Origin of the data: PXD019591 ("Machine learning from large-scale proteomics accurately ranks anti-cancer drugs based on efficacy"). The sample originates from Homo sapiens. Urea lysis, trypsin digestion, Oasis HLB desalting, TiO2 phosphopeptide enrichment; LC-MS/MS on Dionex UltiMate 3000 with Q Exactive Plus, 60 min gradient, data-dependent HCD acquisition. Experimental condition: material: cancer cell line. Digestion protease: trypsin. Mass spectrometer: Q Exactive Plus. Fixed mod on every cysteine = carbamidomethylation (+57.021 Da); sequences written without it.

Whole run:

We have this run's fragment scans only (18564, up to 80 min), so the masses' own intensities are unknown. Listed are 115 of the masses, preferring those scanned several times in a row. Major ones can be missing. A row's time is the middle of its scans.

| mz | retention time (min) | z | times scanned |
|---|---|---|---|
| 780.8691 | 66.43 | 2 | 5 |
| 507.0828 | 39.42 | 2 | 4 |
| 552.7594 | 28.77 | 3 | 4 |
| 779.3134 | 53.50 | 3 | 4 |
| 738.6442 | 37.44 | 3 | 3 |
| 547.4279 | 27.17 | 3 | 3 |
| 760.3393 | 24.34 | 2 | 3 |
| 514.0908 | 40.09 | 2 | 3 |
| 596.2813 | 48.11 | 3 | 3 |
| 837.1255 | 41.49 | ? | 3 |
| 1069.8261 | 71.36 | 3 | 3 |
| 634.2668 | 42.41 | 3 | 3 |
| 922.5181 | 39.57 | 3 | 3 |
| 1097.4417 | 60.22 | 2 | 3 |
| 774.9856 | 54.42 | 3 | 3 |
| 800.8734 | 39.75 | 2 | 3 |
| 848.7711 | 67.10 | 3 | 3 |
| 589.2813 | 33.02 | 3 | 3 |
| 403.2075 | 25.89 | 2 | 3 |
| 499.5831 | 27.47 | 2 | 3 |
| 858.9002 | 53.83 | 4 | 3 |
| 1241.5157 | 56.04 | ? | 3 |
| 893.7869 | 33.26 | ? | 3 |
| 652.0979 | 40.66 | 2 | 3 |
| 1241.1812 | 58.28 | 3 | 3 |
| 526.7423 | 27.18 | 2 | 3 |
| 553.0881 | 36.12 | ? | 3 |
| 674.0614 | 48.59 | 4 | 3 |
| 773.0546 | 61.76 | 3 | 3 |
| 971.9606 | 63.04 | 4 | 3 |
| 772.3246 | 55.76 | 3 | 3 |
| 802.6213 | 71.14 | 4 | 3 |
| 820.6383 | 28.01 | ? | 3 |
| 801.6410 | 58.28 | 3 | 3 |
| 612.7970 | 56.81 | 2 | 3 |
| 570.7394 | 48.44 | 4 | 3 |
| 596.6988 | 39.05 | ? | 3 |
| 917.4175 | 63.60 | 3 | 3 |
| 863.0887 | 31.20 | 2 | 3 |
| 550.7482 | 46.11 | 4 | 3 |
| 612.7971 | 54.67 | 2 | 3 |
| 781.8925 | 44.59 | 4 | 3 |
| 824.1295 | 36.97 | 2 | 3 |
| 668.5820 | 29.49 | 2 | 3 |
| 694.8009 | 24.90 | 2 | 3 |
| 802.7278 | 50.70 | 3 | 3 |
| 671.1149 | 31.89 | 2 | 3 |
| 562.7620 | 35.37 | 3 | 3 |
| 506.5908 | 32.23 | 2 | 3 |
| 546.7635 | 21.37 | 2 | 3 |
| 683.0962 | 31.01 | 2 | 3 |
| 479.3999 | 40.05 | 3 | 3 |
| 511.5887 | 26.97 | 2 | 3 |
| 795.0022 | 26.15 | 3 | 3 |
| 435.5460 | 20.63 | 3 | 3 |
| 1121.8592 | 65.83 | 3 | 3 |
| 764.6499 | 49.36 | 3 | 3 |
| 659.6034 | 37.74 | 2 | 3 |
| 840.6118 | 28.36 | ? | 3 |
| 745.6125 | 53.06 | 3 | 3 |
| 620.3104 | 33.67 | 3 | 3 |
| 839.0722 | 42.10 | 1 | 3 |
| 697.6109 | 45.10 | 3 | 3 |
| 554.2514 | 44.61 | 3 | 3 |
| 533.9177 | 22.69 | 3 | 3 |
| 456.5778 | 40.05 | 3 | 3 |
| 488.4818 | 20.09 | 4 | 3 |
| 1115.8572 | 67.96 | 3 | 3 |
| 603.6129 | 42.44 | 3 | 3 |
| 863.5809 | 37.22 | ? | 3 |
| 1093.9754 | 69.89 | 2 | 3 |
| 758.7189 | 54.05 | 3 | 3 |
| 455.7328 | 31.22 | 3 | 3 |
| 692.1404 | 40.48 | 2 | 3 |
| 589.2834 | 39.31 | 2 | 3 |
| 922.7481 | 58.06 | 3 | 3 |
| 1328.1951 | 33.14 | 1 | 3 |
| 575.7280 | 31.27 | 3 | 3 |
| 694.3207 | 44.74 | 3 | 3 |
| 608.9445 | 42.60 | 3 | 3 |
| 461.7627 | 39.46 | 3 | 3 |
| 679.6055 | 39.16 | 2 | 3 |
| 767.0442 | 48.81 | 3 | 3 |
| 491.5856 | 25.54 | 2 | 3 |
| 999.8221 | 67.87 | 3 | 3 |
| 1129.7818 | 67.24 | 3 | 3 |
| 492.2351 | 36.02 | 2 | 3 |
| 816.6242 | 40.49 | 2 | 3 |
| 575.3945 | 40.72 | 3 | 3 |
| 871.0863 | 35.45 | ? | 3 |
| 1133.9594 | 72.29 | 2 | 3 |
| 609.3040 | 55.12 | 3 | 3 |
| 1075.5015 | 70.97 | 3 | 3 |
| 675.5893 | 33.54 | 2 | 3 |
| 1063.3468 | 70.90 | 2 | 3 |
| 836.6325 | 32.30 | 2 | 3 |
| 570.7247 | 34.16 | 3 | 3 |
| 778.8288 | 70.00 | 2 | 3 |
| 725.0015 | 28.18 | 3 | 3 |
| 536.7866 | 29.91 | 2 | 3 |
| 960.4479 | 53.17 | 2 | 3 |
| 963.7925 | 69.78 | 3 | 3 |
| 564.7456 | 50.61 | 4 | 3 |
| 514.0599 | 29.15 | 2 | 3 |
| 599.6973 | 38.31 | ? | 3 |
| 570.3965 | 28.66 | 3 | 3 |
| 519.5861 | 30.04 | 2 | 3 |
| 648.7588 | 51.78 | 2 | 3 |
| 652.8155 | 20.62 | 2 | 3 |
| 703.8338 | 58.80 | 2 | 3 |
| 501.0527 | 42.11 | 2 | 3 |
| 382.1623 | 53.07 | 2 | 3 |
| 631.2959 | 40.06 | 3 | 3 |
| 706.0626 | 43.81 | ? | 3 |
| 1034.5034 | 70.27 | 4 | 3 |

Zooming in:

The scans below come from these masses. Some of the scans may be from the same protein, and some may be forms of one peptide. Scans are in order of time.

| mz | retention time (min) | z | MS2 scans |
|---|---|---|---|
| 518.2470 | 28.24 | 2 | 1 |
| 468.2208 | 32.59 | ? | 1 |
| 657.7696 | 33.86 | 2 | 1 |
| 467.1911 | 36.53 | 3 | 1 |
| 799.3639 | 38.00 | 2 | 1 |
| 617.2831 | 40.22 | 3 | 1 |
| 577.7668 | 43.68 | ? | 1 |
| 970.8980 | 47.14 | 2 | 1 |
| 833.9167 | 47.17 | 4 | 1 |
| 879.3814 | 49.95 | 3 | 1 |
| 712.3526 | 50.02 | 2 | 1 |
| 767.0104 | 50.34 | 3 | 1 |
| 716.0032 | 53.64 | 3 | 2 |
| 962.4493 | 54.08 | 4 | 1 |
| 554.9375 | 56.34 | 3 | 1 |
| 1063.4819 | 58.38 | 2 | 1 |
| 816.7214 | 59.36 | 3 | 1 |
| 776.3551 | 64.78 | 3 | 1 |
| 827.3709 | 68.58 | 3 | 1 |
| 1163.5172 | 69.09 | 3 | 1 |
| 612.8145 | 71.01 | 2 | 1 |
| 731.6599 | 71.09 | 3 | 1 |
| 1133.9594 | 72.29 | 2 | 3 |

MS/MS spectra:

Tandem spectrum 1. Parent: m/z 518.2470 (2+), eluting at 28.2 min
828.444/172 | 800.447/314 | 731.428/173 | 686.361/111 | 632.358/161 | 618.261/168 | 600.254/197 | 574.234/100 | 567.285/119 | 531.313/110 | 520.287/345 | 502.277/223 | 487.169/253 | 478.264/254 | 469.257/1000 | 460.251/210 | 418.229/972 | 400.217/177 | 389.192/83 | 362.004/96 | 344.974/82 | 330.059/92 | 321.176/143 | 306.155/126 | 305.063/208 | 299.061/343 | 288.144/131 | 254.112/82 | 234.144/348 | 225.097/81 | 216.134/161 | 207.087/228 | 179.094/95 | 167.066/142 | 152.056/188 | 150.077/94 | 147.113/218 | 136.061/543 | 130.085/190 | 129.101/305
Match: HS(+79.97)VTLPSSK, probability 0.99
From: mRNA decay activator protein ZFP36L1 (ZFP36L1, Q07352)
Annotated peaks:
469.26 → prec-98(2+)
418.23 → y(4)
234.14 → y(2)
520.29 → b(5)-98
800.45 → y(8)-98
129.10 → y(1)-18
487.17 → b(4)-18
207.09 → b(2)-98
147.11 → y(1)
305.06 → b(2)
600.25 → b(5)-18
130.09 → y(1)-17
400.22 → y(4)-18
731.43 → y(7)
618.26 → b(5)
216.13 → y(2)-18
632.36 → y(6)
321.18 → y(3)
306.16 → b(3)-98
531.31 → y(5)

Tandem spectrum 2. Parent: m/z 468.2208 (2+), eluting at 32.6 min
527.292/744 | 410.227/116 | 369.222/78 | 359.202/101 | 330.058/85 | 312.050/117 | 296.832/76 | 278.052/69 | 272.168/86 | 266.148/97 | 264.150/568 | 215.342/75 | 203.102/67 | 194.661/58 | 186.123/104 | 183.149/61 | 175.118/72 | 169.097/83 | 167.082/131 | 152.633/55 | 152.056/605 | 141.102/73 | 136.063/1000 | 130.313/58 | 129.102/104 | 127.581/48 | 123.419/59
Match: QS(+79.97)LPASPR, probability 0.98
From: MAP7 domain-containing protein 1 (MAP7D1, Q3KQU3)
Annotated peaks:
527.29 → y(5)
264.15 → y(5)(2+)
359.20 → y(3)
272.17 → y(2)
175.12 → y(1)
278.05 → b(2)-18

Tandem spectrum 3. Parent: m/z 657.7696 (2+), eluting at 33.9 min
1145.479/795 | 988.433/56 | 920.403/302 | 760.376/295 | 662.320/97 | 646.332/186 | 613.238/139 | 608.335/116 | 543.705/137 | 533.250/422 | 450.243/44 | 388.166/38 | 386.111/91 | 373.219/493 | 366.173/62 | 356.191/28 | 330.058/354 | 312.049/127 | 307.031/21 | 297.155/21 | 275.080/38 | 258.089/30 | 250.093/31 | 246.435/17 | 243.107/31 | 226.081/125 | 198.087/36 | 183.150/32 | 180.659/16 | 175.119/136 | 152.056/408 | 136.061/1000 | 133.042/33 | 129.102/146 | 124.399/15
Match: VS(+79.97)QCNLCPTR, probability 0.99
From: SPATS2-like protein (SPATS2L, Q9NUQ6)
Annotated peaks:
373.22 → y(3)
533.25 → y(4)
920.40 → y(7)
760.38 → y(6)
646.33 → y(5)
175.12 → y(1)
388.17 → internal-CNL
133.04 → imm C(cam)
356.19 → y(3)-17
297.16 → b(3)-98

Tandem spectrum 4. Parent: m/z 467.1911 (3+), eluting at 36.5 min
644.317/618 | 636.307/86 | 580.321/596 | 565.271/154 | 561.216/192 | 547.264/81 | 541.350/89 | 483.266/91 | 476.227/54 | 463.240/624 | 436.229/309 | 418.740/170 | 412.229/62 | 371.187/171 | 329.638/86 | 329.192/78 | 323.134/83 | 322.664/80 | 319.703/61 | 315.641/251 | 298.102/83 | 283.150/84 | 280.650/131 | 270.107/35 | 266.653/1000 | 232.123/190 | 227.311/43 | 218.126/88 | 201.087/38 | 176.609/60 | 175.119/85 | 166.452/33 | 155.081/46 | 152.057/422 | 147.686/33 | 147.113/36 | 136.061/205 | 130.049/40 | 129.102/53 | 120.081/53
Match: S(+79.97)RGPT(+79.97)PPAM(+15.99)GPR, probability 0.99
From: MAP7 domain-containing protein 1 (MAP7D1, Q3KQU3)
Annotated peaks:
644.32 → y(6)
580.32 → y(6)-64
561.22 → b(5)-98
371.19 → y(7)(2+)
483.27 → y(5)-64
329.64 → b(6)-98(2+)
175.12 → y(1)
283.15 → b(3)-98
547.26 → y(5)
322.66 → y(6)(2+)
329.19 → y(3)
412.23 → y(4)-64
476.23 → y(4)

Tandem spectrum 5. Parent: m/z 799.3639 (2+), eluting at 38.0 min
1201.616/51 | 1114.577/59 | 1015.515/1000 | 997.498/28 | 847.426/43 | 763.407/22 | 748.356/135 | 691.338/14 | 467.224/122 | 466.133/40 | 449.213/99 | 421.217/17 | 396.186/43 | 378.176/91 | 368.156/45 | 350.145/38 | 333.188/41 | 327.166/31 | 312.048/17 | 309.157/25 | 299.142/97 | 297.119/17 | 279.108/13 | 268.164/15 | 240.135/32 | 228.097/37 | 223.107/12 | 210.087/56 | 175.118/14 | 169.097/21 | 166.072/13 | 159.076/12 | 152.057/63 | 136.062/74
Match: ASS(+79.97)ASVPAVGASAEGTR, probability 0.90; alternatively AS(+79.97)SASVPAVGASAEGTR, probability 0.05
The doubt is over which residue is modified.
From: Pantothenate kinase 2, mitochondrial (PANK2, Q9BZ23)
Annotated peaks under the best match:
1015.52 → y(11)
748.36 → y(8)
1114.58 → y(12)
1201.62 → y(13)
847.43 → y(9)
333.19 → y(3)
466.13 → b(5)-18
228.10 → b(3)-98
997.50 → y(11)-18
169.10 → internal-PA
268.16 → internal-VPA
691.34 → y(7)
175.12 → y(1)
159.08 → b(2)

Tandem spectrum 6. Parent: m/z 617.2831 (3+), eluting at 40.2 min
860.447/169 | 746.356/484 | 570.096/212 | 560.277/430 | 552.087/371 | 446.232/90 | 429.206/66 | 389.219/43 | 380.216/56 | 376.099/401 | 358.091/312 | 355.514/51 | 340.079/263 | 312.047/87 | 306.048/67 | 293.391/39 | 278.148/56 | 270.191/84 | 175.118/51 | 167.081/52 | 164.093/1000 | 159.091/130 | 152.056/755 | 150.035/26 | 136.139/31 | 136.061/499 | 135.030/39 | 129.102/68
Match: RLSKS(+79.97)S(+79.97)ATLWNSPSR, probability 0.20; alternatively RLS(+79.97)KSS(+79.97)ATLWNSPSR, probability 0.15; alternatively RLS(+79.97)KS(+79.97)SATLWNSPSR, probability 0.15; alternatively RLSKS(+79.97)SAT(+79.97)LWNSPSR, probability 0.15
The doubt is over which residue is modified.
From: MAP7 domain-containing protein 1 (MAP7D1, Q3KQU3), if the peptide is right
Annotated peaks under the best match:
746.36 → y(6)
560.28 → y(5)
159.09 → imm W
446.23 → y(4)
270.19 → b(2)
429.21 → y(4)-17
175.12 → y(1)

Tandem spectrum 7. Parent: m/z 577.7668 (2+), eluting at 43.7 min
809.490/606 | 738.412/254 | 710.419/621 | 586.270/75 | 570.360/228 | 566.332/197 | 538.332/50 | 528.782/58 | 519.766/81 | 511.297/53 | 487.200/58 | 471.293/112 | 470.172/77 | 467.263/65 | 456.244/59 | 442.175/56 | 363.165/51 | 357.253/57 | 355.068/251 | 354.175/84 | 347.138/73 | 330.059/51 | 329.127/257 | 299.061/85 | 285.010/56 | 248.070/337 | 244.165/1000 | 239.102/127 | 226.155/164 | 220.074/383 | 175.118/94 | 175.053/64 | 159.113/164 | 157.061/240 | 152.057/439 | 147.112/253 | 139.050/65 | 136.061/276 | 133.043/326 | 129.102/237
Match: CSVS(+79.97)AVNLPK, probability 0.99
From: MAP7 domain-containing protein 1 (MAP7D1, Q3KQU3)
Annotated peaks:
244.17 → y(2)
710.42 → y(7)-98
809.49 → y(8)-98
220.07 → a(2)
248.07 → b(2)
133.04 → a(1)
329.13 → b(3)-18
147.11 → y(1)
129.10 → y(1)-18
570.36 → y(5)
226.16 → y(2)-18
471.29 → y(4)
586.27 → b(6)-98
347.14 → b(3)
487.20 → b(5)-98
528.78 → prec-98(2+)
357.25 → y(3)

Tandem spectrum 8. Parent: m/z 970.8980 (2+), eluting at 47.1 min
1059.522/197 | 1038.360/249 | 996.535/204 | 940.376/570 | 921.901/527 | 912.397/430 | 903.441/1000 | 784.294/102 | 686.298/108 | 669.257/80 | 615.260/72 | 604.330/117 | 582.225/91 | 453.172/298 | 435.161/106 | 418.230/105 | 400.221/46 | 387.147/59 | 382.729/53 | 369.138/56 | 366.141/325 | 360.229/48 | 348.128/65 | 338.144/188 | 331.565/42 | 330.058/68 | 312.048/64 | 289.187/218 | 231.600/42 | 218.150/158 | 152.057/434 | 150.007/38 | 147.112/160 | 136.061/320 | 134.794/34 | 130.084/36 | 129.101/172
Match: (+42.01)-ADHSFS(+79.97)DGVPSDSVEAAK, probability 0.90; alternatively (+42.01)-ADHS(+79.97)FSDGVPSDSVEAAK, probability 0.10
The doubt is over which residue is modified.
From: Nucleosome assembly protein 1-like 4 (NAP1L4, Q99733)
Annotated peaks under the best match:
903.44 → y(9)
940.38 → b(9)-98
366.14 → b(3)
453.17 → b(4)
1038.36 → b(9)
289.19 → y(3)
1059.52 → y(11)
338.14 → a(3)
129.10 → y(1)-18
147.11 → y(1)
218.15 → y(2)
604.33 → y(6)
435.16 → b(4)-18
418.23 → y(4)
784.29 → b(7)-98
582.23 → b(5)-18
669.26 → b(6)-98
615.26 → internal-PSDSVE
348.13 → b(3)-18
400.22 → y(4)-18
130.08 → y(1)-17

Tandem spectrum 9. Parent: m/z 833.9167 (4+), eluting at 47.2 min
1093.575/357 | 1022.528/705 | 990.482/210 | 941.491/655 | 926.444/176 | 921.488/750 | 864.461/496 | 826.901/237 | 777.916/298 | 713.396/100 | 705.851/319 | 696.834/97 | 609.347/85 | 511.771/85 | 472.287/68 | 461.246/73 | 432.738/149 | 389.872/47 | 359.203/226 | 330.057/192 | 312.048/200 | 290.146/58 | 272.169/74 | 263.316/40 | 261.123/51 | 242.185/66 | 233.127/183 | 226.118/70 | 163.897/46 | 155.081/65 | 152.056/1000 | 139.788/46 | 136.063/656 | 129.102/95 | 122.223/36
Match: KLS(+79.97)LQERPAGSYLEAQAGPYATGPASHISPR, probability 0.45; alternatively KLSLQERPAGS(+79.97)YLEAQAGPYATGPASHISPR, probability 0.40
The doubt is over which residue is modified.
From: Calcium/calmodulin-dependent protein kinase kinase 1 (CAMKK1, Q8N5S9)
Annotated peaks under the best match:
921.49 → y(9)
1022.53 → y(10)
941.49 → b(18)-98(2+)
864.46 → y(8)
1093.58 → y(11)
705.85 → b(12)(2+)
777.92 → b(14)-98(2+)
826.90 → b(14)(2+)
359.20 → y(3)
990.48 → b(18)(2+)
233.13 → internal-PY-28
926.44 → b(16)(2+)
432.74 → y(8)(2+)
713.40 → b(13)-98(2+)
696.83 → b(12)-18(2+)
511.77 → y(10)(2+)
609.35 → y(5)
272.17 → y(2)
461.25 → y(9)(2+)
226.12 → internal-PAG
472.29 → y(4)
242.19 → b(2)
155.08 → internal-GP
261.12 → internal-PY

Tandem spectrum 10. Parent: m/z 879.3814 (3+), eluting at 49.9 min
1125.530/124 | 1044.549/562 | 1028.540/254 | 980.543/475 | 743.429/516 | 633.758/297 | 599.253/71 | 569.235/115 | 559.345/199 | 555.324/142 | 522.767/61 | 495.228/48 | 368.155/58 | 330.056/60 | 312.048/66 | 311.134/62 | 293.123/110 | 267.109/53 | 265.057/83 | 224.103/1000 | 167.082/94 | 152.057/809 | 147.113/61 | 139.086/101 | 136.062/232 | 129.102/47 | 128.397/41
Match: S(+79.97)PGSGSQSSGWHEVEPGM(+15.99)PSPTTLK, probability 0.80
From: Nuclear factor 1 A-type (NFIA, Q12857), if the peptide is right
Annotated peaks:
224.10 → b(3)-98
1044.55 → y(10)
743.43 → y(7)
980.54 → y(10)-64
633.76 → b(13)-98(2+)
559.35 → y(5)
569.24 → b(12)-98(2+)
167.08 → b(2)-98
265.06 → b(2)
311.13 → b(4)-98
147.11 → y(1)
522.77 → y(10)(2+)
368.16 → b(5)-98
267.11 → internal-HE
129.10 → y(1)-18

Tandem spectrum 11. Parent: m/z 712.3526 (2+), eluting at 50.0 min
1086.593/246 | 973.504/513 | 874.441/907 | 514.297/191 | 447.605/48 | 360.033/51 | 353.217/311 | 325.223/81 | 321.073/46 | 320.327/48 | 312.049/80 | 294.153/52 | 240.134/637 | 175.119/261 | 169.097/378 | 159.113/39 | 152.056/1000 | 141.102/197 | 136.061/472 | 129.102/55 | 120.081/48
Match: PAALVYS(+79.97)QPEIR, probability 0.90
From: Tyrosine-protein phosphatase non-receptor type 21 (PTPN21, Q16825)
Annotated peaks:
874.44 → y(7)-98
240.13 → b(3)
973.50 → y(8)-98
169.10 → b(2)
353.22 → b(4)
175.12 → y(1)
1086.59 → y(9)-98
141.10 → a(2)
514.30 → y(4)
325.22 → a(4)

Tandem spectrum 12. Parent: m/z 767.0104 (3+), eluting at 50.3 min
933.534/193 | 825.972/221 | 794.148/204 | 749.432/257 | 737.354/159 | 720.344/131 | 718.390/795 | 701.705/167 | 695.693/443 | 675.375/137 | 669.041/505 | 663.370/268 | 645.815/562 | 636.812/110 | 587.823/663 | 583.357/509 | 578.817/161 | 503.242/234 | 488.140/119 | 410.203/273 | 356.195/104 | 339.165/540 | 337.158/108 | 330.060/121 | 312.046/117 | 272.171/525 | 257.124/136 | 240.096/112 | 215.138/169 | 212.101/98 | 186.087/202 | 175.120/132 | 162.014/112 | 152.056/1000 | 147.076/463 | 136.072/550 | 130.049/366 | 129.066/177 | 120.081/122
Match: QQVAFYGQTLGQAQAHS(+79.97)QEQ, probability 0.45; alternatively QQVAFYGQT(+79.97)LGQAQAHSQEQ, probability 0.15
The doubt is over which residue is modified.
From: Far upstream element-binding protein 3 (FUBP3, Q96I24), if the peptide is right
Annotated peaks under the best match:
339.17 → b(3)-17
147.08 → y(1)
130.05 → y(1)-17
410.20 → b(4)-17
129.07 → y(1)-18
737.35 → b(6)
257.12 → b(2)
720.34 → b(6)-17
120.08 → imm F
240.10 → b(2)-17
356.20 → b(3)

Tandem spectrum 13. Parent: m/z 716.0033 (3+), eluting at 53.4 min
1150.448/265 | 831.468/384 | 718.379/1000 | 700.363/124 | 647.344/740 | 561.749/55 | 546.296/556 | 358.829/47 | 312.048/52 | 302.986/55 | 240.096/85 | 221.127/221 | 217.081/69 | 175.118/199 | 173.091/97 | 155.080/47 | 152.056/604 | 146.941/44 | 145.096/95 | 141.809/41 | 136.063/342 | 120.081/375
Match: ATSEIFHS(+79.97)QSFLATGSNLR, probability 0.55; alternatively ATS(+79.97)EIFHSQSFLATGSNLR, probability 0.15; alternatively ATSEIFHSQS(+79.97)FLATGSNLR, probability 0.10
The doubt is over which residue is modified.
From: Septin-10 (SEPTIN10, Q9P0V9)
Annotated peaks under the best match:
718.38 → y(7)
647.34 → y(6)
546.30 → y(5)
831.47 → y(8)
120.08 → imm F
1150.45 → b(10)-18
175.12 → y(1)
700.36 → y(7)-18
173.09 → b(2)
145.10 → a(2)
217.08 → internal-SE
155.08 → b(2)-18

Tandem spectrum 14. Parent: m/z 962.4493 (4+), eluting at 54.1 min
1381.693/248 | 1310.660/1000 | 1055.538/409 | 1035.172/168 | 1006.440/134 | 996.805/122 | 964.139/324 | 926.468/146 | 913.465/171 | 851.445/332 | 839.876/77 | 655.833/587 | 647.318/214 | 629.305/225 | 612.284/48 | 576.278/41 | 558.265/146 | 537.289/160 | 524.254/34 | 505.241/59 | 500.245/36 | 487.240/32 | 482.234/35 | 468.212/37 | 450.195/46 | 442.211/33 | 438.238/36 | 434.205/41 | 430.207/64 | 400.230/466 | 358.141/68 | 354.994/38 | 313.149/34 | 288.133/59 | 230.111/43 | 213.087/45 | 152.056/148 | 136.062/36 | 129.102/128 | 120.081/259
Match: AAFGTQAPDPGSTES(+79.97)LQEKPMEIAPSAGFGGSLHPGAR, probability 0.35; alternatively AAFGTQAPDPGS(+79.97)TESLQEKPMEIAPSAGFGGSLHPGAR, probability 0.30; alternatively AAFGTQAPDPGST(+79.97)ESLQEKPMEIAPSAGFGGSLHPGAR, probability 0.20
The doubt is over which residue is modified.
From: Serine/threonine-protein kinase ULK1 (ULK1, O75385)
Annotated peaks under the best match:
1310.66 → y(14)
655.83 → y(14)(2+)
400.23 → y(4)
1055.54 → y(11)
851.45 → y(9)
120.08 → imm F
1381.69 → y(15)
629.31 → b(7)-18
647.32 → b(7)
537.29 → y(5)
558.27 → b(6)-18
926.47 → y(19)(2+)
996.81 → y(29)(3+)
358.14 → internal-PME
430.21 → b(5)-18
213.09 → internal-PD
434.21 → internal-FGTQ
576.28 → b(6)
313.15 → internal-PSAG

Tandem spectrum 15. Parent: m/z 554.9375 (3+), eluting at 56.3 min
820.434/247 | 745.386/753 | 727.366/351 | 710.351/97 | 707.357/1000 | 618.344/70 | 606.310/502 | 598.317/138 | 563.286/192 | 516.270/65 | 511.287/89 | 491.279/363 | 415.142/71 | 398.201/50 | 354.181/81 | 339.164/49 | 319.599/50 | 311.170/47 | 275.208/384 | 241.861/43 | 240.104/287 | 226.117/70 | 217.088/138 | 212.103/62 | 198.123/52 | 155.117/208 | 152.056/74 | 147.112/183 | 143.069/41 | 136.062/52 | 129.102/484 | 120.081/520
Match: S(+79.97)LTNLSFLTDSEKK, probability 0.80; alternatively SLT(+79.97)NLSFLTDSEKK, probability 0.10; alternatively SLTNLS(+79.97)FLTDSEKK, probability 0.05
The doubt is over which residue is modified.
From: Neuron navigator 1 (NAV1, Q8NEY1)
Annotated peaks under the best match:
707.36 → y(6)
745.39 → b(7)-98
120.08 → imm F
606.31 → y(5)
129.10 → y(1)-18
275.21 → y(2)
491.28 → y(4)
820.43 → y(7)
147.11 → y(1)
598.32 → b(6)-98
511.29 → b(5)-98
354.18 → y(6)(2+)
398.20 → b(4)-98

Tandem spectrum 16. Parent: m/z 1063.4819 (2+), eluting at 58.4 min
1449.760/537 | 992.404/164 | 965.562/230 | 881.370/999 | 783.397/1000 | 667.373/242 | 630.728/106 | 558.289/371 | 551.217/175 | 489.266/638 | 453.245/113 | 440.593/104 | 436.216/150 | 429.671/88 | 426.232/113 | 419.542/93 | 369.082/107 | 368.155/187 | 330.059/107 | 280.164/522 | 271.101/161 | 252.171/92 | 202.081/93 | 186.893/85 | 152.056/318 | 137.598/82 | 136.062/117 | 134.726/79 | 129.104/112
Match: SNS(+79.97)PLPSIQLQPQS(+79.97)PSASK, probability 0.85
From: Isoform 2 of Protocadherin-1 (PCDH1, Q08174-2) (or a close relative)
Annotated peaks:
783.40 → y(8)-98
881.37 → y(8)
489.27 → y(5)
1449.76 → y(14)-98
558.29 → y(6)-98
667.37 → internal-PSIQLQ
368.16 → b(4)-98
992.40 → y(9)-17
271.10 → b(3)-98
426.23 → internal-PSIQ
129.10 → y(1)-18
369.08 → b(3)
202.08 → b(2)

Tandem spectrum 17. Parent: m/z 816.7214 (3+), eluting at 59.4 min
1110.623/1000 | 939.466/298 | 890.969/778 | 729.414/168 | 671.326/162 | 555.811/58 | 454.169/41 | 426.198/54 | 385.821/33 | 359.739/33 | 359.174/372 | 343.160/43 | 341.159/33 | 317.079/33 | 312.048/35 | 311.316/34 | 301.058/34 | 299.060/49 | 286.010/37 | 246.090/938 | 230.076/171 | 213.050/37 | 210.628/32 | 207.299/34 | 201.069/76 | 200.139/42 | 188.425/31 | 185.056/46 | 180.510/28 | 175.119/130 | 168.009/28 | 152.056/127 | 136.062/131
Match: MNILGS(+79.97)QS(+79.97)PLHPSTLSTVIHR, probability 0.90
From: Growth factor receptor-bound protein 10 (GRB10, Q13322)
Annotated peaks:
1110.62 → y(10)
246.09 → b(2)
359.17 → b(3)
729.41 → y(13)(2+)
175.12 → y(1)
555.81 → y(10)(2+)

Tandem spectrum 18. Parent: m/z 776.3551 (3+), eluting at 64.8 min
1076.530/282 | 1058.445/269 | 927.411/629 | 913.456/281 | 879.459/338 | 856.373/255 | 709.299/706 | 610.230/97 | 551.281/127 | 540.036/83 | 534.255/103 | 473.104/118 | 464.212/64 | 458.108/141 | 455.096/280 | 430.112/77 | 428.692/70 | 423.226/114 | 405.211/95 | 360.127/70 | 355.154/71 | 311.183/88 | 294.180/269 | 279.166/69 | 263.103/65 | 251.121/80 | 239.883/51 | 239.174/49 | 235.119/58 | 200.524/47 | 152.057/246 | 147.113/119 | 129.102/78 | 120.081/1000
Match: RAT(+79.97)SNVFAMFDQSQIQEFK, probability 0.55; alternatively RATS(+79.97)NVFAMFDQSQIQEFK, probability 0.40
The doubt is over which residue is modified.
From: Myosin regulatory light chain 12A (MYL12A, P19105) (or a close relative)
Annotated peaks under the best match:
120.08 → imm F
709.30 → b(6)
927.41 → b(8)
879.46 → y(7)
294.18 → y(2)
1058.45 → b(9)
856.37 → b(7)
551.28 → y(4)
147.11 → y(1)
423.23 → y(3)
534.26 → y(4)-17
610.23 → b(5)
405.21 → y(3)-18
311.18 → b(3)-98
129.10 → y(1)-18
355.15 → b(6)(2+)
428.69 → b(7)(2+)
263.10 → internal-FD
464.21 → b(8)(2+)

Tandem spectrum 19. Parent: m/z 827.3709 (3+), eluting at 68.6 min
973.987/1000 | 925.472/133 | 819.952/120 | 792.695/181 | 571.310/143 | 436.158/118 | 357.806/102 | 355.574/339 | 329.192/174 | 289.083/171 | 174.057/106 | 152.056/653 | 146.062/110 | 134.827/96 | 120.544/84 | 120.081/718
Match: (+42.01)-MDFPTISRS(+79.97)PSGPPAMDLEGPR, probability 0.55; alternatively (+42.01)-MDFPTISRSPS(+79.97)GPPAMDLEGPR, probability 0.15; alternatively (+42.01)-MDFPTIS(+79.97)RSPSGPPAMDLEGPR, probability 0.15; alternatively (+42.01)-MDFPT(+79.97)ISRSPSGPPAMDLEGPR, probability 0.10
The doubt is over which residue is modified.
From: Amyloid-beta A4 precursor protein-binding family A member 3 (APBA3, O96018)
Annotated peaks under the best match:
973.99 → y(19)-98(2+)
120.08 → imm F
329.19 → y(3)
289.08 → b(2)
571.31 → y(5)
925.47 → y(18)-98(2+)
436.16 → b(3)
146.06 → a(1)
174.06 → b(1)

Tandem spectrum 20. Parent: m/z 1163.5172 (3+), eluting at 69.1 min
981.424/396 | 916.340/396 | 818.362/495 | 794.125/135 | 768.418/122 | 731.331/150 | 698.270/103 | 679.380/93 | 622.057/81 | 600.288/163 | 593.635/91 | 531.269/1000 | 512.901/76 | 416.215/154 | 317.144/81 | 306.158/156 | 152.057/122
Match: VSQTPIAAGTGPNFSLSDLESSSYYSMS(+79.97)PGAMR, probability 0.90
From: Nuclear factor 1 A-type (NFIA, Q12857)
Annotated peaks:
531.27 → y(5)
818.36 → y(8)-98
981.42 → y(9)-98
916.34 → y(8)
600.29 → y(6)-98
306.16 → y(2)
416.22 → b(4)
731.33 → y(7)-98
768.42 → b(8)
698.27 → y(6)
679.38 → b(7)-18
317.14 → internal-SQT

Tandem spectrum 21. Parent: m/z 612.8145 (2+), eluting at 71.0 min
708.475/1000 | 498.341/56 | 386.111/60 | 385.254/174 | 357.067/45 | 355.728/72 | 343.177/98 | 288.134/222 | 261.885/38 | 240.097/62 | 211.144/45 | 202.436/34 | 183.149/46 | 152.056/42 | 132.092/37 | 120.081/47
Match: FGT(+79.97)MPLLPIR, probability 0.90
From: Arf-GAP with Rho-GAP domain, ANK repeat and PH domain-containing protein 3 (ARAP3, Q8WWN8)
Annotated peaks:
708.48 → y(6)
288.13 → b(3)-98
385.25 → y(3)
386.11 → b(3)
498.34 → y(4)
120.08 → imm F
183.15 → internal-PL-28
211.14 → internal-PL

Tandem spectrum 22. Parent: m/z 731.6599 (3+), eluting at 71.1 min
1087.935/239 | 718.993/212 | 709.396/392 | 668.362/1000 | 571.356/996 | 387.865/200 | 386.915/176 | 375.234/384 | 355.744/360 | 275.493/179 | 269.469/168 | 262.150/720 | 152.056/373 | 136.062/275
Match: S(+79.97)GSIVELIAGGGSSCS(+79.97)PVLSR, probability 0.20; alternatively SGS(+79.97)IVELIAGGGSSCS(+79.97)PVLSR, probability 0.15; alternatively SGSIVELIAGGGSS(+79.97)CS(+79.97)PVLSR, probability 0.05; alternatively SGSIVELIAGGGS(+79.97)SCS(+79.97)PVLSR, probability 0.05
The doubt is over which residue is modified.
From: Huntingtin (HTT, P42858), if the peptide is right
Annotated peaks under the best match:
668.36 → b(7)-98
571.36 → y(5)
262.15 → y(2)
375.23 → y(3)

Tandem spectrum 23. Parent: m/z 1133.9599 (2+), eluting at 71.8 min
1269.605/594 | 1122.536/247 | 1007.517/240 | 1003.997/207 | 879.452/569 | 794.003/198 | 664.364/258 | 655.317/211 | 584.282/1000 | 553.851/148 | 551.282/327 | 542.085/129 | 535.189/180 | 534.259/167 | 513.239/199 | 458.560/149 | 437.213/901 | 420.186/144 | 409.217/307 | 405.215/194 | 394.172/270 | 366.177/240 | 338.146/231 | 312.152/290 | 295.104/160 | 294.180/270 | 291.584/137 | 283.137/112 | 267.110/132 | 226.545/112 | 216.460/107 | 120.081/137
Match: AT(+79.97)S(+79.97)NVFAM(+15.99)FDQSQIQEFK, probability 0.90
From: Myosin regulatory light chain 12A (MYL12A, P19105) (or a close relative)
Annotated peaks:
1269.61 → y(10)
879.45 → y(7)
551.28 → y(4)
294.18 → y(2)
664.36 → y(5)
1122.54 → y(9)
1007.52 → y(8)
405.22 → y(3)-18
535.19 → b(5)-98
534.26 → y(4)-17
120.08 → imm F

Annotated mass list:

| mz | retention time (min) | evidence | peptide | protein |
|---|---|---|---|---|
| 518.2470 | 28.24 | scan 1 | HS(+79.97)VTLPSSK | ZFP36L1 |
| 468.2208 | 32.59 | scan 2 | QS(+79.97)LPASPR | MAP7D1 |
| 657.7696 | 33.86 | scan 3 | VS(+79.97)QCNLCPTR | SPATS2L |
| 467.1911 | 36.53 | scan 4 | S(+79.97)RGPT(+79.97)PPAM(+15.99)GPR | MAP7D1 |
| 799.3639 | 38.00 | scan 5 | ASS(+79.97)ASVPAVGASAEGTR (site uncertain) | PANK2 |
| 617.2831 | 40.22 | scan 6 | RLSKS(+79.97)S(+79.97)ATLWNSPSR (only a guess) | MAP7D1, if the peptide is right |
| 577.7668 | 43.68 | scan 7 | CSVS(+79.97)AVNLPK | MAP7D1 |
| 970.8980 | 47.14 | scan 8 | (+42.01)-ADHSFS(+79.97)DGVPSDSVEAAK (site uncertain) | NAP1L4 |
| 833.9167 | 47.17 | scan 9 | KLS(+79.97)LQERPAGSYLEAQAGPYATGPASHISPR (site uncertain) | CAMKK1 |
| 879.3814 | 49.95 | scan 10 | S(+79.97)PGSGSQSSGWHEVEPGM(+15.99)PSPTTLK (uncertain) | NFIA, if the peptide is right |
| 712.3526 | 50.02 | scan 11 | PAALVYS(+79.97)QPEIR | PTPN21 |
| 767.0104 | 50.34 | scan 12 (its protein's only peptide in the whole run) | QQVAFYGQTLGQAQAHS(+79.97)QEQ (only a guess) | FUBP3, if the peptide is right (rests on one peptide) |
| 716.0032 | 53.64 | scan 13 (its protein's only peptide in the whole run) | ATSEIFHS(+79.97)QSFLATGSNLR (site uncertain) | SEPTIN10 (rests on one peptide) |
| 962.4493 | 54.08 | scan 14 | AAFGTQAPDPGSTES(+79.97)LQEKPMEIAPSAGFGGSLHPGAR (site uncertain) | ULK1 |
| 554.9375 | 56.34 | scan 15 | S(+79.97)LTNLSFLTDSEKK (site uncertain) | NAV1 |
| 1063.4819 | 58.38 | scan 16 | SNS(+79.97)PLPSIQLQPQS(+79.97)PSASK | PCDH1 (or a close relative) |
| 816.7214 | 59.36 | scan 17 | MNILGS(+79.97)QS(+79.97)PLHPSTLSTVIHR | GRB10 |
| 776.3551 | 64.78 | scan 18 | RAT(+79.97)SNVFAMFDQSQIQEFK (site uncertain) | MYL12A (or a close relative) |
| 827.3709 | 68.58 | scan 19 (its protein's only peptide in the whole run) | (+42.01)-MDFPTISRS(+79.97)PSGPPAMDLEGPR (site uncertain) | APBA3 (rests on one peptide) |
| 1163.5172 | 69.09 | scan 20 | VSQTPIAAGTGPNFSLSDLESSSYYSMS(+79.97)PGAMR | NFIA |
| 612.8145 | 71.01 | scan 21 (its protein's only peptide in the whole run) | FGT(+79.97)MPLLPIR | ARAP3 (rests on one peptide) |
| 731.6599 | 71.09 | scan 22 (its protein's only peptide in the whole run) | S(+79.97)GSIVELIAGGGSSCS(+79.97)PVLSR (only a guess) | HTT, if the peptide is right (rests on one peptide) |
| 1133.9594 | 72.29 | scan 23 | AT(+79.97)S(+79.97)NVFAM(+15.99)FDQSQIQEFK | MYL12A (or a close relative) |

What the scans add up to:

- Scans 2, 4 and 7: 3 peptides of MAP7 domain-containing protein 1 (MAP7D1, Q3KQU3). These scans cover residues 93-104, 251-260 and 441-448 of its 841 residues. Scan 6 may belong here too.
- Scans 18 and 23: 2 peptides of Myosin regulatory light chain 12A (MYL12A, P19105). These scans cover residues 16-34 of its 171 residues. Each could also come from a close relative.